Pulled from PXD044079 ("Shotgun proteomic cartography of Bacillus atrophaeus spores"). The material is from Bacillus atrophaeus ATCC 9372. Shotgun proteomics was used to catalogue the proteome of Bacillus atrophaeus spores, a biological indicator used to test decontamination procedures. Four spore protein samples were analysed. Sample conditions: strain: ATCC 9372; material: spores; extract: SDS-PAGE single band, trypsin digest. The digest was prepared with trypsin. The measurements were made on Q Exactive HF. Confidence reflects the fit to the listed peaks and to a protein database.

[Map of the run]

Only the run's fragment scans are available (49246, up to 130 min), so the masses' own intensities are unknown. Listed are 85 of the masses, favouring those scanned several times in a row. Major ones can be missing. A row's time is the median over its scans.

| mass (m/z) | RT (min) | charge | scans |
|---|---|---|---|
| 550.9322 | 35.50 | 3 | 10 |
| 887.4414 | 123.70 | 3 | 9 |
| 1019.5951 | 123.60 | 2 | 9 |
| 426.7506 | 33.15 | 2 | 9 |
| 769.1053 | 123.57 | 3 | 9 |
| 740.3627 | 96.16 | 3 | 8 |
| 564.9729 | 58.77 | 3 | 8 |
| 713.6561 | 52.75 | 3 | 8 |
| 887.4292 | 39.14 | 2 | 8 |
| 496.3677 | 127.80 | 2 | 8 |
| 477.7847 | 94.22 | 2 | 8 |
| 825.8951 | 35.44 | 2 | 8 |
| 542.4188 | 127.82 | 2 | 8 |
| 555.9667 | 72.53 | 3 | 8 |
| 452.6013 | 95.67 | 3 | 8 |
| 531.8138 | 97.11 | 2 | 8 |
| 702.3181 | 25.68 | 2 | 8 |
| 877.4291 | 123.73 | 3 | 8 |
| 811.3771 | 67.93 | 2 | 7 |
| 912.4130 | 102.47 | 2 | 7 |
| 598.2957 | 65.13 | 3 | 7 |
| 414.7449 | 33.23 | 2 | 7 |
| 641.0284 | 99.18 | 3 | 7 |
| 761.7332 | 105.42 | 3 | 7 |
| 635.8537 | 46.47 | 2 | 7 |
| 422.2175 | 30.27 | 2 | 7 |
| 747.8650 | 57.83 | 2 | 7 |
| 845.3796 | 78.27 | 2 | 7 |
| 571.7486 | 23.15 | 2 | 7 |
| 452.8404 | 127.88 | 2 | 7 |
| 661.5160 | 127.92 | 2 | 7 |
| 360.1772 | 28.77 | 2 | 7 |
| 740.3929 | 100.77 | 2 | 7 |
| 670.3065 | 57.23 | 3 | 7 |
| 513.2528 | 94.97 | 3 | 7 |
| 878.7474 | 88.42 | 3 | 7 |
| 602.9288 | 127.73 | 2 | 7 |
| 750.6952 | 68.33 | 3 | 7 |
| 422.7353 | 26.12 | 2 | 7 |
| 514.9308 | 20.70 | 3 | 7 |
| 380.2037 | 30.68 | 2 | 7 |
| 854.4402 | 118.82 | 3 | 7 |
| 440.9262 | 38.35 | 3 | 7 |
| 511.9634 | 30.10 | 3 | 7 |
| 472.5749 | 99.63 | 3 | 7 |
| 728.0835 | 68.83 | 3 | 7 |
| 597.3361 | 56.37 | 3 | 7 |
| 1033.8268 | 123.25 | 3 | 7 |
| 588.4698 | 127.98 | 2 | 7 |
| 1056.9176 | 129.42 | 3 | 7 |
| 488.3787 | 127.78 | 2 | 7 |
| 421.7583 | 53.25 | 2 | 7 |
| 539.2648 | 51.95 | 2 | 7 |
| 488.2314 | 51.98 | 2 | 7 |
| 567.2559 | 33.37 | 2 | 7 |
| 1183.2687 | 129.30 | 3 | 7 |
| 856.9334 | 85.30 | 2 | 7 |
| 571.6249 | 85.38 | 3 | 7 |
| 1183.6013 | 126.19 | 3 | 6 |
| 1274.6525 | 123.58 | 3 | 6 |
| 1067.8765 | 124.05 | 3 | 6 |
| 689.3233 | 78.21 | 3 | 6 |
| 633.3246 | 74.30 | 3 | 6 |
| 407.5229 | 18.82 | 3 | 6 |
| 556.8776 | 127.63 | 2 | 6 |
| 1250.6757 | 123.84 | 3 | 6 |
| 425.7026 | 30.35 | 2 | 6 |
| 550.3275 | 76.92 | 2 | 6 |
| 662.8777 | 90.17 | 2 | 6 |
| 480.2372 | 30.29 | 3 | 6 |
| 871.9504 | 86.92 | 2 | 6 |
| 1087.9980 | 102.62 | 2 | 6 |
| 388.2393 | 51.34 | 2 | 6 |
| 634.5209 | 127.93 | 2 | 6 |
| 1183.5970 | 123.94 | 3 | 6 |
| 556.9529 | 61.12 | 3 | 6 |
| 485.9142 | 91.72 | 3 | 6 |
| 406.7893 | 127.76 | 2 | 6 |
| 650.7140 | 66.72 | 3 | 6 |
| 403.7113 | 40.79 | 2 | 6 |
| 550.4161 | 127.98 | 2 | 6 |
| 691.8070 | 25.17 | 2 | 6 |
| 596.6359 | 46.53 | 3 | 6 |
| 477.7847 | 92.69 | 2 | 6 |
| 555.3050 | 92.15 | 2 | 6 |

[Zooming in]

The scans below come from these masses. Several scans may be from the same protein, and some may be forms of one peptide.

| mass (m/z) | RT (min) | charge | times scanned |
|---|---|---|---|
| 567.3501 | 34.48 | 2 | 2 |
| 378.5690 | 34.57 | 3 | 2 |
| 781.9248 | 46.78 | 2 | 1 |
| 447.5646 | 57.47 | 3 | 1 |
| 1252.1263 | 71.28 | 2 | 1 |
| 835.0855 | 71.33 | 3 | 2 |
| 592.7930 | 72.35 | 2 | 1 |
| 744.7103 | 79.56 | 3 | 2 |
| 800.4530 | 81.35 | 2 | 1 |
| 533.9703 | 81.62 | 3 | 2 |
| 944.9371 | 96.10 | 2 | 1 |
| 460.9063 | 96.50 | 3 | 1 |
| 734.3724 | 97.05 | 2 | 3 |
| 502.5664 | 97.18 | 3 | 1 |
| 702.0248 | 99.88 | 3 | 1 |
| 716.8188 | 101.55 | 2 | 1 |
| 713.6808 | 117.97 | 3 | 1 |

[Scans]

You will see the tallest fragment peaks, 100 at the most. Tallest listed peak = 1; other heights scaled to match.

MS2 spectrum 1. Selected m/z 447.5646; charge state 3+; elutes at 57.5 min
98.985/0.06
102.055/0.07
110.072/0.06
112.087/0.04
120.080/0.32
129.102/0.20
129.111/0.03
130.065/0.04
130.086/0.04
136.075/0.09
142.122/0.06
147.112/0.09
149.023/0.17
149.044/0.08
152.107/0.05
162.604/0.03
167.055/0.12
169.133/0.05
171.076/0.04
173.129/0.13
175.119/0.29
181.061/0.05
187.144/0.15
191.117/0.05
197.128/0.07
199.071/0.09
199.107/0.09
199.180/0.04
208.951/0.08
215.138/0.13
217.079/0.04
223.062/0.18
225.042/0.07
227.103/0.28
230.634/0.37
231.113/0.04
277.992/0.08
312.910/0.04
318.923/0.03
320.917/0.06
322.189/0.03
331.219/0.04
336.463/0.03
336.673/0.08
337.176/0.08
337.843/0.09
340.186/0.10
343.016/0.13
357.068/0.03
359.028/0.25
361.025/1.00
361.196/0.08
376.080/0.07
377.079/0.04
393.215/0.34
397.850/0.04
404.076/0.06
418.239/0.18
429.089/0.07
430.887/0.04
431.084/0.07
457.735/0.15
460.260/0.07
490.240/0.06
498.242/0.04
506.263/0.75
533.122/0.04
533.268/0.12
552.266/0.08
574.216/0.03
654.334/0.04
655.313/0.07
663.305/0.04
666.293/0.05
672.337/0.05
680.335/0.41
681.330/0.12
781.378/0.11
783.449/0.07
Assigned peaks: y1 +R 175.119, y2 +R 331.219, y3 +E 460.260, y3 2+ 230.634, y5 +PD 672.337, y5 2+ 336.673, y6 2+ +L 393.215, y7 2+ +E 457.735, y8 2+ +P 506.263, y8 3+ 337.843, b2 +ES 217.079, y5-H2O 654.334, y5-NH3 655.313, b2-H2O 199.071, a1 102.055, IPE internal 340.186, PELPD internal 552.266, imm R-NH3 112.087
Match: ESIPELPDERR, almost certain, 99%
From: Aspartyl/glutamyl-tRNA(Asn/Gln) amidotransferase subunit B (gatB, A0ABM5LTF7)

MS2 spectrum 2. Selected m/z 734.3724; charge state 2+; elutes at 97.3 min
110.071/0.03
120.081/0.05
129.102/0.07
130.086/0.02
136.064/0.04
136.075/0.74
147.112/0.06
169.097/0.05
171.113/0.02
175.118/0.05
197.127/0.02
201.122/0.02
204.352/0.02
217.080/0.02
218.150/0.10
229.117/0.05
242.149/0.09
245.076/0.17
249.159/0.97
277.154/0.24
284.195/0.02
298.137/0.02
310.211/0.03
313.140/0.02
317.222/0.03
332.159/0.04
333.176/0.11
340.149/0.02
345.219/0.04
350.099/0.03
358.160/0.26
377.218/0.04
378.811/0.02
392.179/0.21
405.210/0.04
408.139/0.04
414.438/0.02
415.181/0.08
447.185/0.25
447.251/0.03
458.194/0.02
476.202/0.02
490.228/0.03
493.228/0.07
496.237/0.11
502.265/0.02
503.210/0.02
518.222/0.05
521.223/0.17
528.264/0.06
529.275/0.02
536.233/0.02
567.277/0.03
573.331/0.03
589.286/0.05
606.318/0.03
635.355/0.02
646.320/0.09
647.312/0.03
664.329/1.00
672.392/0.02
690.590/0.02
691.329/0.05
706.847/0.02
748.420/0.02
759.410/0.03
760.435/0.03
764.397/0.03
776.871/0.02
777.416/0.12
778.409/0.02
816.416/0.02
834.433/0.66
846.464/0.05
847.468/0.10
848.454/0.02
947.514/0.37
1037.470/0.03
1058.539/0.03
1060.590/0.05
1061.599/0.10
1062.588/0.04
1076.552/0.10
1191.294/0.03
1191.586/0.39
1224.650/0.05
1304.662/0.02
Assigned peaks: y1 +K 147.112, y2 +A 218.150, y3 +D 333.176, y4 +Y 496.237, y5 +A 567.277, y6 +P 664.329, y7 +L 777.416, y8 +G 834.433, y9 +L 947.514, y10 +E 1076.552, y11 +D 1191.586, y12 +I 1304.662, b2 +YI 277.154, b3 +D 392.179, b4 +E 521.223, b6 +LG 691.329, y1-H2O 129.102, y1-NH3 130.086, y2-NH3 201.122, y6-H2O 646.320, y7-H2O 759.410, y8-H2O 816.416, y10-H2O 1058.539, b4-H2O 503.210, a2 249.159, a4 493.228, PA internal 169.097, LG internal 171.113, DE-CO internal 217.080, ID internal 229.117, DE internal 245.076, LGL internal 284.195, PAY internal 332.159, IDE-H2O internal 340.149, IDE internal 358.160, DELG internal 415.181, PAYD internal 447.185, PAYDA internal 518.222, imm Y 136.075
Match: YIDELGLPAYDAK, almost certain, 99%
From: Aspartyl/glutamyl-tRNA(Asn/Gln) amidotransferase subunit B (gatB, A0ABM5LTF7)
Looks chimeric with: AGIYITSSVAEVVR [z=2] - y1 175.118, b3 242.149, b4 405.210, y5 573.331, y8 846.464, y10 1060.590

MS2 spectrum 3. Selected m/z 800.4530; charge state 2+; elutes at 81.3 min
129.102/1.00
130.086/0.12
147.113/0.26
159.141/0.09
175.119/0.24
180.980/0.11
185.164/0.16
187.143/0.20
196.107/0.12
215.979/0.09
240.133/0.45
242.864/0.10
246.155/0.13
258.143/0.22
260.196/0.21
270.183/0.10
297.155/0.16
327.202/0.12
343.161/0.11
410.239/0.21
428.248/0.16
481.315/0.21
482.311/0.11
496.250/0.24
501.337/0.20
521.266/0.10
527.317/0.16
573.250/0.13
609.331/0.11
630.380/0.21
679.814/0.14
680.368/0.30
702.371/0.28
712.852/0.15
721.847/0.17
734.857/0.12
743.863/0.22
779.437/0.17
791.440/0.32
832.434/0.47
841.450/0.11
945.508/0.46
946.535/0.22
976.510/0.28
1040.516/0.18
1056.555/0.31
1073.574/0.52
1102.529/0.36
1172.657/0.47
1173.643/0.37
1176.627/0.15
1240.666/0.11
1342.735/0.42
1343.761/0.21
Assigned peaks: y1 +K 147.113, y2 +L 260.196, y5 +GAL 501.337, y6 +E 630.380, y8 +SD 832.434, y9 +I 945.508, y10 +Q 1073.574, y11 +V 1172.657, y13 +GL 1342.735, b2 +EK 258.143, b4 +GL 428.248, b5 +V 527.317, y1-H2O 129.102, y1-NH3 130.086, y10-NH3 1056.555, b2-H2O 240.133, b3-H2O 297.155, b4-H2O 410.239, precursor-H2O 2+ 791.440
Match: EKGLVQISDEGALLK, almost certain, 99%
From: Aspartyl/glutamyl-tRNA(Asn/Gln) amidotransferase subunit B (gatB, A0ABM5LTF7)

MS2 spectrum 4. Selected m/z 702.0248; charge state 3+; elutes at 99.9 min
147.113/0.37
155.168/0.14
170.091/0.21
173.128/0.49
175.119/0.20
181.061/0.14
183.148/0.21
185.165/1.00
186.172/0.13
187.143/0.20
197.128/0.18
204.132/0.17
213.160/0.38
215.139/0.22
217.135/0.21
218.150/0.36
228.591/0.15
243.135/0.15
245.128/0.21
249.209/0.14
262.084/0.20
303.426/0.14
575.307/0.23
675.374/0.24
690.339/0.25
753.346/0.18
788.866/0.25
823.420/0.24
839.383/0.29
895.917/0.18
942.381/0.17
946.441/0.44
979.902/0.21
Assigned peaks: y1 +K 147.113, y2 +A 218.150, y7 823.420, y13 2+ 788.866, y14 2+ +T 839.383, y15 2+ +L 895.917, y16 2+ +T 946.441, b2 +VL 213.160, a2 185.165, LT-CO internal 187.143, LT-H2O internal 197.128, LT internal 215.139
Match: VLTLTKEM[Oxidation]SDFFEETVAK, highly likely, 90%
From: Aspartyl/glutamyl-tRNA(Asn/Gln) amidotransferase subunit B (gatB, A0ABM5LTF7)

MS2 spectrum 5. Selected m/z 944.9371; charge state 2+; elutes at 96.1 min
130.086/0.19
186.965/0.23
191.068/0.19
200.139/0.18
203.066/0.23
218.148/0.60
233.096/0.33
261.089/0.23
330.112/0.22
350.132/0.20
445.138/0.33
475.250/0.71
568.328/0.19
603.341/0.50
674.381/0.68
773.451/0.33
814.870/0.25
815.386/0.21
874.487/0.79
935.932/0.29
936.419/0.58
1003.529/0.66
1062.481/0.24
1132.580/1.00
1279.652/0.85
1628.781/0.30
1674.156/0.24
Assigned peaks: y2 +AK 218.148, y5 +GAE 475.250, y6 +K 603.341, y7 +A 674.381, y8 +V 773.451, y9 +T 874.487, y10 +E 1003.529, y11 +E 1132.580, y12 +F 1279.652, y15 +SDF 1628.781, b2 +EM 261.089, y1-NH3 130.086, y2-H2O 200.139, b3-H2O 330.112, b4-H2O 445.138, a2 233.096, precursor-H2O 2+ 935.932, precursor-NH3 2+ 936.419, SD internal 203.066, SDF internal 350.132
Match: EMSDFFEETVAKGAEAK, almost certain, 99%
From: Aspartyl/glutamyl-tRNA(Asn/Gln) amidotransferase subunit B (gatB, A0ABM5LTF7)

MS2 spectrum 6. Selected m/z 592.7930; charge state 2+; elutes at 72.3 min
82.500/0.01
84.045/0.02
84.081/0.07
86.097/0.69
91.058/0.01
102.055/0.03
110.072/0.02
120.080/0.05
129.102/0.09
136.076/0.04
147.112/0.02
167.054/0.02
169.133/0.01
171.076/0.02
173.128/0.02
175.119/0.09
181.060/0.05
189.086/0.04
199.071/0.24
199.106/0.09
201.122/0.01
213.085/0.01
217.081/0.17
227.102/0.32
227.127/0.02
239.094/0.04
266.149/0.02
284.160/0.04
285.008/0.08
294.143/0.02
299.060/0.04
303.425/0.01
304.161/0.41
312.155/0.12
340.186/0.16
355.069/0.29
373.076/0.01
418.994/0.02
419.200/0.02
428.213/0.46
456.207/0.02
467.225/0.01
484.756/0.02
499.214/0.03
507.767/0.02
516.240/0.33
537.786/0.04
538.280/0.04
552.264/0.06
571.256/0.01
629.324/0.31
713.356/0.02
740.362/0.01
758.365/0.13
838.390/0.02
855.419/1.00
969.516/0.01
Compared with scan 1, the neutral mass is about 156.10 Da lighter. The peaks in common include that scan's b2 and y1. Moved by the same mass, divided by the ion's charge: scan 1's y3 to 304.161 (y2 here), y5 to 516.240 (y4 here), y8 2+ to 428.213 (y7 2+ here).
Assigned peaks: y1 +R 175.119, y2 +E 304.161, y4 +PD 516.240, y5 +L 629.324, y6 +E 758.365, y7 +P 855.419, y7 2+ 428.213, y8 2+ +I 484.756, b2 +ES 217.081, y4-NH3 499.214, y6-H2O 740.362, y7-NH3 838.390, b2-H2O 199.071, b3-H2O 312.155, a1 102.055, a2 189.086, SI-CO internal 173.128, PE-CO internal 199.106, SI internal 201.122, PD internal 213.085, PE internal 227.102, IPE internal 340.186, PELPD internal 552.264, imm E-H2O 84.045, imm L/I 86.097
Match: ESIPELPDER, almost certain, 99%
From: Aspartyl/glutamyl-tRNA(Asn/Gln) amidotransferase subunit B (gatB, A0ABM5LTF7)

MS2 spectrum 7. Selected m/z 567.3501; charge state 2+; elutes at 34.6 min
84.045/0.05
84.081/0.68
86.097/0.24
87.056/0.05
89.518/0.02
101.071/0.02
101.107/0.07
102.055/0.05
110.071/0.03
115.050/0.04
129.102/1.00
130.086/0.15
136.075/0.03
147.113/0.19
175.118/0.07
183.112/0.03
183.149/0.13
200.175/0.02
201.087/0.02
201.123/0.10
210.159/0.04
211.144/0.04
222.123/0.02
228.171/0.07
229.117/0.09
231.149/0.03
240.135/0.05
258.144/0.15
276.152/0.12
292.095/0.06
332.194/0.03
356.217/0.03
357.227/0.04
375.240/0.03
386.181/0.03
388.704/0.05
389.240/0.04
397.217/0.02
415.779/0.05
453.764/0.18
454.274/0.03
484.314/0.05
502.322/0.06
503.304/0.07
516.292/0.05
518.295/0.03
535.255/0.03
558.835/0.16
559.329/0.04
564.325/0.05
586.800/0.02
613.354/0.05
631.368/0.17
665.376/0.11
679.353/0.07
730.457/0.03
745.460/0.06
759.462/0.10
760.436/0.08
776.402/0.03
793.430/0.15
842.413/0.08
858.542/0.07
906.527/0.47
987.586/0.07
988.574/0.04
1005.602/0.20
Assigned peaks: y1 +K 147.113, y2 +E 276.152, y3 +I 389.240, y4 +L 502.322, y5 +E 631.368, y6 +K 759.462, y7 +F 906.527, y7 2+ 453.764, y8 +V 1005.602, y8 2+ 503.304, b2 +KV 228.171, b3 +F 375.240, b6 +KEL 745.460, b7 +I 858.542, b8 +E 987.586, y1-H2O 129.102, y1-NH3 130.086, y2-H2O 258.144, y4-H2O 484.314, y5-H2O 613.354, y8-NH3 988.574, b2-H2O 210.159, b2-NH3 211.144, b3-H2O 357.227, a1 101.107, a2 200.175, precursor-NH3 2+ 558.835, ELI internal 356.217, FKEL internal 518.295, imm E-H2O 84.045, imm K-NH3 84.081, imm L/I 86.097, imm E 102.055
Match: KVFKELIEK, almost certain, 99%
From: Aspartyl/glutamyl-tRNA(Asn/Gln) amidotransferase subunit B (gatB, A0ABM5LTF7)
Looks chimeric with: SGM[Oxidation]YYVNQR [z=2] - y1 175.118, b3 292.095, y4 516.292, y5 679.353, y6 842.413

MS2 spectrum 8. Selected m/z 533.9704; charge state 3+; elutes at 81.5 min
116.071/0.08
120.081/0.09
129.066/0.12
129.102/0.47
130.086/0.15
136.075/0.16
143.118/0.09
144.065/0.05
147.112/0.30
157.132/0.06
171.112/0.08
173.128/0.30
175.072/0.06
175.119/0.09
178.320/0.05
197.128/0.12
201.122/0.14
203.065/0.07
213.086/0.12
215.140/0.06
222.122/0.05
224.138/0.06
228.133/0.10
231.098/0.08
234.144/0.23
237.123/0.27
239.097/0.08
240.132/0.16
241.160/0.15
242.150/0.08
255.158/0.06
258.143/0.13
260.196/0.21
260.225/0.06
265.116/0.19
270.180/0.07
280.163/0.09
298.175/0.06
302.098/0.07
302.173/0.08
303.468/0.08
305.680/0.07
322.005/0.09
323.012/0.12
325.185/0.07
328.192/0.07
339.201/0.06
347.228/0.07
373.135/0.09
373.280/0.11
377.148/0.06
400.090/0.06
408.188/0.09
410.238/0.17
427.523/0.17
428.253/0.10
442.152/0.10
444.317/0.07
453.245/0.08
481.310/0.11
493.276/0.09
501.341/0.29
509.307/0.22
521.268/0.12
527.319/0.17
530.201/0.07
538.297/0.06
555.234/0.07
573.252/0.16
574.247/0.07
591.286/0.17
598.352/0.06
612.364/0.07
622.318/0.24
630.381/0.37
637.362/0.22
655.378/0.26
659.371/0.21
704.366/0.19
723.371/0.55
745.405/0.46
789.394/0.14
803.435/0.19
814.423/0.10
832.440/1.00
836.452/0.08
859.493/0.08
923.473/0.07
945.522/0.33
Same neutral mass as scan 3, at another charge and at about the same time. Recurring here: that scan's b4, b5, y1, y2, y5, y6, y8 and y9.
Assigned peaks: y1 +K 147.112, y2 +L 260.196, y3 +L 373.280, y4 +A 444.317, y5 +G 501.341, y6 +E 630.381, y7 +D 745.405, y8 +S 832.440, y9 +I 945.522, b2 +EK 258.143, b4 +GL 428.253, b5 +V 527.319, b6 +Q 655.378, b6 2+ 328.192, y1-H2O 129.102, y1-NH3 130.086, y6-H2O 612.364, y8-H2O 814.423, b2-H2O 240.132, b4-H2O 410.238, b5-H2O 509.307, b5-H2O 2+ 255.158, b6-H2O 637.362, GAL internal 242.150, GLV internal 270.180, DEG internal 302.098, DEGA internal 373.135
Match: EKGLVQISDEGALLK, almost certain, 99%
From: Aspartyl/glutamyl-tRNA(Asn/Gln) amidotransferase subunit B (gatB, A0ABM5LTF7)

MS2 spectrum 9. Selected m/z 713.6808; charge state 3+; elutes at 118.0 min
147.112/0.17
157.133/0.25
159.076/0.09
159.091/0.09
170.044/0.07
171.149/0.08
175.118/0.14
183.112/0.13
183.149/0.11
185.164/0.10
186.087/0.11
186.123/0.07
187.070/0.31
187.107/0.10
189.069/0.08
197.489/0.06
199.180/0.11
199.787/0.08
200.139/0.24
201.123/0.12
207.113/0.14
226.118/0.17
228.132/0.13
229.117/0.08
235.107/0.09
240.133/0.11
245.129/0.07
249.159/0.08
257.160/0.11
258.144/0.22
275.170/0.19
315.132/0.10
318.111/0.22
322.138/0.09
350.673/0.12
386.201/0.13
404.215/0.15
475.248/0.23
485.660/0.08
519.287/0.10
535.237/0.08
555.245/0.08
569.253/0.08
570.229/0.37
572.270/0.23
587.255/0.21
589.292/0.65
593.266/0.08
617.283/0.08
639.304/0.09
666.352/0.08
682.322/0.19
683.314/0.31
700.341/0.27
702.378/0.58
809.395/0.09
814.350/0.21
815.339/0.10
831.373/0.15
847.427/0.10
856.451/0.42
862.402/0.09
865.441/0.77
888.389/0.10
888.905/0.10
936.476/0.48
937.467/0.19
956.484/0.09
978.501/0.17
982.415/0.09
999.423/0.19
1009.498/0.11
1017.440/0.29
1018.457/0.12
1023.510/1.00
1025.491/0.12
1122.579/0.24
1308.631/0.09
Assigned peaks: y1 +K 147.112, y2 +Q 275.170, y3 +E 404.215, y4 +A 475.248, y5 +N 589.292, y6 +L 702.378, y7 +Y 865.441, y8 +A 936.476, y9 +S 1023.510, y10 +V 1122.579, y12 +GE 1308.631, b5 587.255, b6 +L 700.341, b7 +M 831.373, b8 +G 888.389, b9 +E 1017.440, y2-H2O 257.160, y2-NH3 258.144, y3-H2O 386.201, y5-NH3 572.270, y7-H2O 847.427, b5-H2O 569.253, b5-NH3 570.229, b6-H2O 682.322, b6-NH3 683.314, b7-NH3 814.350, b9-H2O 999.423, AS internal 159.076, NA internal 186.087, GE internal 187.070, VS internal 187.107, MG internal 189.069, LN-CO internal 200.139, EV-CO internal 201.123, AY-CO internal 207.113, LN internal 228.132, EV internal 229.117, AY internal 235.107, LM internal 245.129, NAE internal 315.132, MGE internal 318.111, SAY internal 322.138, imm W 159.091
Match: QASNWLMGEVSAYLNAEQK, almost certain, 99%
From: Aspartyl/glutamyl-tRNA(Asn/Gln) amidotransferase subunit B (gatB, A0ABM5LTF7)

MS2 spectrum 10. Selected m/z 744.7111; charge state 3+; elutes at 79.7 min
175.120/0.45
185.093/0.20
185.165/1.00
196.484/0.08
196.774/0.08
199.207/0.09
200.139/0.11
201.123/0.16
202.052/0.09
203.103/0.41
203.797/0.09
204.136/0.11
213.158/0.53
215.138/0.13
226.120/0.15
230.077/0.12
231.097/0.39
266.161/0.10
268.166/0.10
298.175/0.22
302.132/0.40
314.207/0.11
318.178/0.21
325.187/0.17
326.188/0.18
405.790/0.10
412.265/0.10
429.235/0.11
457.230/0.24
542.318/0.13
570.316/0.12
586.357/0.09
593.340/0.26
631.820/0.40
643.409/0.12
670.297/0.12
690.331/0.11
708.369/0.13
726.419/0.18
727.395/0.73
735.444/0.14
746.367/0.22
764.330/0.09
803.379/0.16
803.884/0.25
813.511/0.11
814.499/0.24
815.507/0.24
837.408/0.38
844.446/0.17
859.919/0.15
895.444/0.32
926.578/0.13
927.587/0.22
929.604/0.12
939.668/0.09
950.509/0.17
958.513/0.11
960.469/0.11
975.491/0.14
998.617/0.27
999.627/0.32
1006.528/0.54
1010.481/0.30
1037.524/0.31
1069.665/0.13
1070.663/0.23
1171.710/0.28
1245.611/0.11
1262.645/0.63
Assigned peaks: y2 +GK 204.136, y3 +N 318.178, y5 +FK 593.340, y6 +D 708.369, y7 +E 837.408, y8 +I 950.509, y9 +S 1037.524, y11 +PQ 1262.645, y11 2+ 631.820, y14 2+ +DNN 803.379, y15 2+ +L 859.919, y16 2+ +A 895.444, y18 2+ +TE 1010.481, b2 +LV 213.158, b3 +T 314.207, y11-NH3 1245.611, a2 185.165, TEA internal 302.132, y14 2+ isotope 803.884
Match: LVTEALDNNPQSIEDFKNGK, almost certain, 99%
From: Aspartyl/glutamyl-tRNA(Asn/Gln) amidotransferase subunit B (gatB, A0ABM5LTF7)

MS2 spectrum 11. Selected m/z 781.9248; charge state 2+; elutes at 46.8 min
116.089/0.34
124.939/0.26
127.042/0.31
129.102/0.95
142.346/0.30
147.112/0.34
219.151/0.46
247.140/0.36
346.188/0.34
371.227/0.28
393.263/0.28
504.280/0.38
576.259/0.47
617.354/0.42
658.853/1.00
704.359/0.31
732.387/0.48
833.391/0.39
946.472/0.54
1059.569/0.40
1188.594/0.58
Assigned peaks: y1 +K 147.112, y6 576.259, y7 +K 704.359, y8 +E 833.391, y9 +I 946.472, y10 +L 1059.569, y11 +E 1188.594, y12 2+ +K 658.853, y13 2+ +F 732.387, b2 +VF 247.140, b4 +KE 504.280, b5 +L 617.354, y1-H2O 129.102, a2 219.151, KEL internal 371.227
Match: VFKELIEKGGDAEK, almost certain, 99%
From: Aspartyl/glutamyl-tRNA(Asn/Gln) amidotransferase subunit B (gatB, A0ABM5LTF7)

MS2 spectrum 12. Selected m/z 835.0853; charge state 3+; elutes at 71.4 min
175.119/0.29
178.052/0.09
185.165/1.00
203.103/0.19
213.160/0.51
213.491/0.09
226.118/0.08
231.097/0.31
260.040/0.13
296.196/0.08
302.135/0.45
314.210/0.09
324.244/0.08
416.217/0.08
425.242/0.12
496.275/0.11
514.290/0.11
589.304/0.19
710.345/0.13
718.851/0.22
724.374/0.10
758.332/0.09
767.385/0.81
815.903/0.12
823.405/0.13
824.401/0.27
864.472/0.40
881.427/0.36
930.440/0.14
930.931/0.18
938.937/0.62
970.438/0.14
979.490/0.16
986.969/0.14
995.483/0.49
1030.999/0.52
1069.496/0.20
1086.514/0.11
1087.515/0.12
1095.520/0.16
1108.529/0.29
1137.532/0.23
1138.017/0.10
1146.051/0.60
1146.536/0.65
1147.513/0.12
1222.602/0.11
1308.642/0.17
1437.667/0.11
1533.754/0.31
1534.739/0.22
Compared with scan 10, the neutral mass is about 271.12 Da heavier. Recurring here: that scan's b2 and b3. Shifted by that mass: scan 10's y3 to 589.304 (y5 here), y5 to 864.472 (y7 here), y6 to 979.490 (y8 here), y7 to 1108.529 (y9 here), y9 to 1308.642 (y11 here).
Assigned peaks: y1 +R 175.119, y5 589.304, y7 +FK 864.472, y8 +D 979.490, y9 +E 1108.529, y11 +SI 1308.642, y12 2+ +Q 718.851, y13 +P 1533.754, y13 2+ 767.385, y14 2+ +N 824.401, y15 2+ +N 881.427, y16 2+ +D 938.937, y17 2+ +L 995.483, y18 2+ +A 1030.999, y19 2+ +E 1095.520, y20 2+ +T 1146.051, b2 +LV 213.160, b3 +T 314.210, b5 +EA 514.290, y12-NH3 2+ 710.345, y14-NH3 2+ 815.903, y16-NH3 2+ 930.440, y17-NH3 2+ 986.969, y19-H2O 2+ 1086.514, y20-NH3 2+ 1137.532, b3-H2O 296.196, b4-H2O 425.242, b5-H2O 496.275, b7-H2O 724.374, a2 185.165, TE-CO internal 203.103, PQ internal 226.118, TE internal 231.097, TEA internal 302.135
Match: LVTEALDNNPQSIEDFKNGKDR, almost certain, 99%
From: Aspartyl/glutamyl-tRNA(Asn/Gln) amidotransferase subunit B (gatB, A0ABM5LTF7)

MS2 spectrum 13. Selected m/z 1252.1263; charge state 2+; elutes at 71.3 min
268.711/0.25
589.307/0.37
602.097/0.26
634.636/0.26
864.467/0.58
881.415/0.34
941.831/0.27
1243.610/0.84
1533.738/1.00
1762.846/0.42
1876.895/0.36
Same neutral mass as scan 12, in a different charge state and at about the same time. Recurring here: that scan's y5, y7, y13 and y15 2+.
Assigned peaks: y5 589.307, y7 +FK 864.467, y13 1533.738, y15 2+ +NN 881.415, y16 +D 1876.895, precursor-NH3 2+ 1243.610
Match: LVTEALDNNPQSIEDFKNGKDR, about even, 60%
From: Aspartyl/glutamyl-tRNA(Asn/Gln) amidotransferase subunit B (gatB, A0ABM5LTF7), if the peptide is right

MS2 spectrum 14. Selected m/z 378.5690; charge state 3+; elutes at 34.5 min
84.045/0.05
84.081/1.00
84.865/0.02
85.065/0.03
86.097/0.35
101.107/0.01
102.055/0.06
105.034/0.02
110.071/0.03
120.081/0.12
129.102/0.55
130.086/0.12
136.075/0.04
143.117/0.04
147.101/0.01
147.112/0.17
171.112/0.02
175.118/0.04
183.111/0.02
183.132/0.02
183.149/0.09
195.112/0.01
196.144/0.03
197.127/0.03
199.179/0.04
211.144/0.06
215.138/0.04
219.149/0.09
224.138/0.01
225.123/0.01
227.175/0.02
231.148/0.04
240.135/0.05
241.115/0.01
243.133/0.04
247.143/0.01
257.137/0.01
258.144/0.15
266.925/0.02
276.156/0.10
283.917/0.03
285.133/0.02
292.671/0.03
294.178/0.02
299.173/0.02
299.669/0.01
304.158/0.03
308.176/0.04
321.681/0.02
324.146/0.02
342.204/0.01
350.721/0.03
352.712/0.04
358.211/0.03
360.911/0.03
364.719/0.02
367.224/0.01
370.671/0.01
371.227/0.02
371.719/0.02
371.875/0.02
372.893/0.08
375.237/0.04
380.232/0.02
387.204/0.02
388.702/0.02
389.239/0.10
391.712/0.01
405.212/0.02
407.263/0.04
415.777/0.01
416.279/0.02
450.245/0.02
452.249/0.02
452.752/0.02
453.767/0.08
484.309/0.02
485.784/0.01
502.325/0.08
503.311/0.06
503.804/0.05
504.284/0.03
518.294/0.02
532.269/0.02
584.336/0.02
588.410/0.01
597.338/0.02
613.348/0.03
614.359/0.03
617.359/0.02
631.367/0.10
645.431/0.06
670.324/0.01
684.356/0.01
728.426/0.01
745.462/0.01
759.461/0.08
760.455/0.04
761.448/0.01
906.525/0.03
The same neutral mass as scan 7, at another charge and at about the same time. Shared peaks include scan 7's y2, y3, y4, y5, y6, y7, y7 2+ and y8 2+.
Assigned peaks: y1 +K 147.112, y2 +E 276.156, y3 +I 389.239, y4 +L 502.325, y5 +E 631.367, y6 +K 759.461, y6 2+ 380.232, y7 +F 906.525, y7 2+ 453.767, y8 2+ +V 503.311, b3 +KVF 375.237, b6 +KEL 745.462, y1-H2O 129.102, y1-NH3 130.086, y2-H2O 258.144, y3-H2O 371.227, y4-H2O 484.309, y5-H2O 613.348, y6-NH3 2+ 371.719, b2-NH3 211.144, b3-NH3 358.211, b5-H2O 614.359, b5-NH3 2+ 308.176, b6-NH3 728.426, b6-NH3 2+ 364.719, b8-NH3 2+ 485.784, a1 101.107, precursor-NH3 3+ 372.893, FKE-H2O internal 387.204, FKE internal 405.212, VFKE internal 504.284, FKEL internal 518.294, imm E-H2O 84.045, imm K-NH3 84.081, imm L/I 86.097, imm E 102.055, imm F 120.081
Match: KVFKELIEK, almost certain, 99%
From: Aspartyl/glutamyl-tRNA(Asn/Gln) amidotransferase subunit B (gatB, A0ABM5LTF7)

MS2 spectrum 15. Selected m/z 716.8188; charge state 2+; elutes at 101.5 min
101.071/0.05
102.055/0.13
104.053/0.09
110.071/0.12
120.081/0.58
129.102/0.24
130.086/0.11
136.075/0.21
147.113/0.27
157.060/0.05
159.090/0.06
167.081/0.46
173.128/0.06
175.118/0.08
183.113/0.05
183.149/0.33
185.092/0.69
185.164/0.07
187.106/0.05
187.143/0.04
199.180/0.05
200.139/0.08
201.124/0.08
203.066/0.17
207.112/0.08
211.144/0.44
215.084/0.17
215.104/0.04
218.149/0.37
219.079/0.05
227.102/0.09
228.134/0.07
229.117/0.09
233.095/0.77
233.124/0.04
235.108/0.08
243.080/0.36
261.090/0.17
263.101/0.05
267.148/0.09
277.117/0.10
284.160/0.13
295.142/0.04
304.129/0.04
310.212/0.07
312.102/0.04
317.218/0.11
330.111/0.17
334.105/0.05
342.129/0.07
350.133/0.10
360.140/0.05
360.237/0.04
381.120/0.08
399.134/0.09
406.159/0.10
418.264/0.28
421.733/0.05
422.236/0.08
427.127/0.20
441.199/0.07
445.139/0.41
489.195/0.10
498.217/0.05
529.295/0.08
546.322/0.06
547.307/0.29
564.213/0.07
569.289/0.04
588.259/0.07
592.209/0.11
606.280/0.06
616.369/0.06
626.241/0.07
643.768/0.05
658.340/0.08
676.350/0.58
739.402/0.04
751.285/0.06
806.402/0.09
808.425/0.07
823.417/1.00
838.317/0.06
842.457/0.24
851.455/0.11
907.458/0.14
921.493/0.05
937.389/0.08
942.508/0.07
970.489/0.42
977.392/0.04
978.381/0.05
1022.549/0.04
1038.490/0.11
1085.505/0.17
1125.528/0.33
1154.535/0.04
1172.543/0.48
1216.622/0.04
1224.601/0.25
Relative to scan 5, the neutral mass is about 456.24 Da lighter. The peaks in common include that scan's b2 and y2. Moved by the same mass: that scan's y8 to 317.218 (y3 here), y11 to 676.350 (y6 here), y12 to 823.417 (y7 here), y15 to 1172.543 (y10 here).
Assigned peaks: y1 +K 147.113, y2 +A 218.149, y3 +V 317.218, y4 +T 418.264, y5 +E 547.307, y6 +E 676.350, y7 +F 823.417, y8 +F 970.489, y9 +D 1085.505, y10 +S 1172.543, b2 +EM 261.090, y1-H2O 129.102, y1-NH3 130.086, y2-H2O 200.139, y2-NH3 201.124, y5-H2O 529.295, y6-H2O 658.340, y10-H2O 1154.535, b2-H2O 243.080, b3-H2O 330.111, b4-H2O 445.139, b5-H2O 592.209, a1 102.055, a2 233.095, SD internal 203.066, MS internal 219.079, DF-CO internal 235.108, DF internal 263.101, FF-CO internal 267.148, FE internal 277.117, FF internal 295.142, MSD internal 334.105, EET-H2O internal 342.129, SDF internal 350.133, EET internal 360.140, FEE internal 406.159, imm M 104.053, imm F 120.081
Match: EMSDFFEETVAK, almost certain, 99%
From: Aspartyl/glutamyl-tRNA(Asn/Gln) amidotransferase subunit B (gatB, A0ABM5LTF7)

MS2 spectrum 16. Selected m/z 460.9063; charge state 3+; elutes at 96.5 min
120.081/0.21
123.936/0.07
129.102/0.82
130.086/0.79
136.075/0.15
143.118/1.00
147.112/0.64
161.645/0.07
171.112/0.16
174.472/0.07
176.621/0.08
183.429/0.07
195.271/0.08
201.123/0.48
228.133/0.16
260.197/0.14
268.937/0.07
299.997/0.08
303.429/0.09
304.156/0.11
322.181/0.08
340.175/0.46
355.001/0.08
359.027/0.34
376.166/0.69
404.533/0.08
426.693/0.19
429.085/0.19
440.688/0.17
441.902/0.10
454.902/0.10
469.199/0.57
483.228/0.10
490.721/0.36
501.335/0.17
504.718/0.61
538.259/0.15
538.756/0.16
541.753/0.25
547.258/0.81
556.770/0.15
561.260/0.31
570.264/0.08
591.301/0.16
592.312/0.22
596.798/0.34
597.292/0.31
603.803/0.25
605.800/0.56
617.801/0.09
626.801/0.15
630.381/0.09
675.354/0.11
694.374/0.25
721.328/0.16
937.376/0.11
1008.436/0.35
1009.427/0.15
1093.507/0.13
Against scan 8, this peptide measures about 219.19 Da lighter. The peaks in common include scan 8's y1, y2, y5 and y6.
Assigned peaks: y1 +K 147.112, y2 +L 260.197, y5 +GAL 501.335, y6 +E 630.381, y11 2+ 605.800, b2 +GL 171.112, b9 937.376, b10 +A 1008.436, y1-H2O 129.102, y1-NH3 130.086, y8-H2O 2+ 426.693, y9-H2O 2+ 483.228, y10-H2O 1093.507, y10-H2O 2+ 547.258, y11-H2O 2+ 596.798, y11-NH3 2+ 597.292, a2 143.118, precursor-H2O 3+ 454.902, IS internal 201.123, VQ internal 228.133
Match: GLVQISDEGALLK with a calcium ion in place of two protons (+37.947 Da) (unlocalised), highly likely, 90%
From: Aspartyl/glutamyl-tRNA(Asn/Gln) amidotransferase subunit B (gatB, A0ABM5LTF7)

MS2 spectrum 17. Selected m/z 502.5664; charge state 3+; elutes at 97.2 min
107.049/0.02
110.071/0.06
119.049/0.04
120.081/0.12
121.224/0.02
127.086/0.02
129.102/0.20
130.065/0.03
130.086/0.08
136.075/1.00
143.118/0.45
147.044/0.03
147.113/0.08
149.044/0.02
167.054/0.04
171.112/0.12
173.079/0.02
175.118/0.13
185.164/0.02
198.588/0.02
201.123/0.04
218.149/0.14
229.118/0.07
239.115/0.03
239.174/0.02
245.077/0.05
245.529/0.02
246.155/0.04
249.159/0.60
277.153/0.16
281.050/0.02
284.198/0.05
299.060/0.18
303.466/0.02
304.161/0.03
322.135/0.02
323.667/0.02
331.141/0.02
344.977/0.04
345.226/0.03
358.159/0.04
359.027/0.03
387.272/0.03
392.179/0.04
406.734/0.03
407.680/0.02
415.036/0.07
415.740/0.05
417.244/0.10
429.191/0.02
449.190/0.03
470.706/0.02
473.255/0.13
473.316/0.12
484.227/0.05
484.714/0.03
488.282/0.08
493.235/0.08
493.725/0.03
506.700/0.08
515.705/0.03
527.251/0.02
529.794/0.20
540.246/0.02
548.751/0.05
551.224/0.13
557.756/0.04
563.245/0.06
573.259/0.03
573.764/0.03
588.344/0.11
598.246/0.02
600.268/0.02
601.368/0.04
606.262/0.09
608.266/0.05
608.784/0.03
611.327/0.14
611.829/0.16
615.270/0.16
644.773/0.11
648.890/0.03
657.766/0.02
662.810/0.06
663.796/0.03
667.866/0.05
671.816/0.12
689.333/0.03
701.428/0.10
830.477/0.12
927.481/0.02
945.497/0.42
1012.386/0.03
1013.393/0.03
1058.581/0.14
Compared with scan 2, this peptide measures about 37.95 Da heavier. Shared peaks include that scan's b2, b3, y1 and y2.
Assigned peaks: y1 +K 147.113, y2 +A 218.149, y9 2+ 493.235, y10 2+ +E 557.756, y11 2+ +D 615.270, y12 2+ +I 671.816, b2 +YI 277.153, b3 +D 392.179, y1-H2O 129.102, y1-NH3 130.086, y2-NH3 201.123, y9-H2O 2+ 484.227, y10-H2O 2+ 548.751, y11-H2O 2+ 606.262, y12-H2O 2+ 662.810, a2 249.159, LGL internal 284.198, IDE internal 358.159, imm Y 136.075
Match: YIDELGLPAYDAK, carrying a calcium ion in place of two protons (+37.947 Da) at an undetermined site, highly likely, 90%
From: Aspartyl/glutamyl-tRNA(Asn/Gln) amidotransferase subunit B (gatB, A0ABM5LTF7)

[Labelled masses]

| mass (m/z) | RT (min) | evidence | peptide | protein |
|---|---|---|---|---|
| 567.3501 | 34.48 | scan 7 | KVFKELIEK | gatB |
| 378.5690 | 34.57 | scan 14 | KVFKELIEK | gatB |
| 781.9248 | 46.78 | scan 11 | VFKELIEKGGDAEK | gatB |
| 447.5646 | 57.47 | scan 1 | ESIPELPDERR | gatB |
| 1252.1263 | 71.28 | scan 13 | LVTEALDNNPQSIEDFKNGKDR (uncertain) | gatB, if the peptide is right |
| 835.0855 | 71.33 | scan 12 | LVTEALDNNPQSIEDFKNGKDR | gatB |
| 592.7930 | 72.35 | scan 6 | ESIPELPDER | gatB |
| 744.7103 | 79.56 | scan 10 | LVTEALDNNPQSIEDFKNGK | gatB |
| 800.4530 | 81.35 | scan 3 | EKGLVQISDEGALLK | gatB |
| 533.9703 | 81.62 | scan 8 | EKGLVQISDEGALLK | gatB |
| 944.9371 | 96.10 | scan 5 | EMSDFFEETVAKGAEAK | gatB |
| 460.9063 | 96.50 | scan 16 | GLVQISDEGALLK with a calcium ion in place of two protons (+37.947 Da) (unlocalised) | gatB |
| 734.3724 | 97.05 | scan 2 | YIDELGLPAYDAK | gatB |
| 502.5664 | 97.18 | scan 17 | YIDELGLPAYDAK with a calcium ion in place of two protons (+37.947 Da); the site is not settled | gatB |
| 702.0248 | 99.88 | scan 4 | VLTLTKEM[Oxidation]SDFFEETVAK | gatB |
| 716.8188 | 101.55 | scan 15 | EMSDFFEETVAK | gatB |
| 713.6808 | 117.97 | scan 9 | QASNWLMGEVSAYLNAEQK | gatB |

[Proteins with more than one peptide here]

- Scans 1, 2, 3, 4, 5, 6, 7, 8, 9, 10, 11, 12, 14, 15, 16 and 17: 13 peptides of Aspartyl/glutamyl-tRNA(Asn/Gln) amidotransferase subunit B (gatB, A0ABM5LTF7). These scans cover residues 291-301, 304-358, 389-403 and 407-443 of its 476 residues. Scan 13 may belong here too.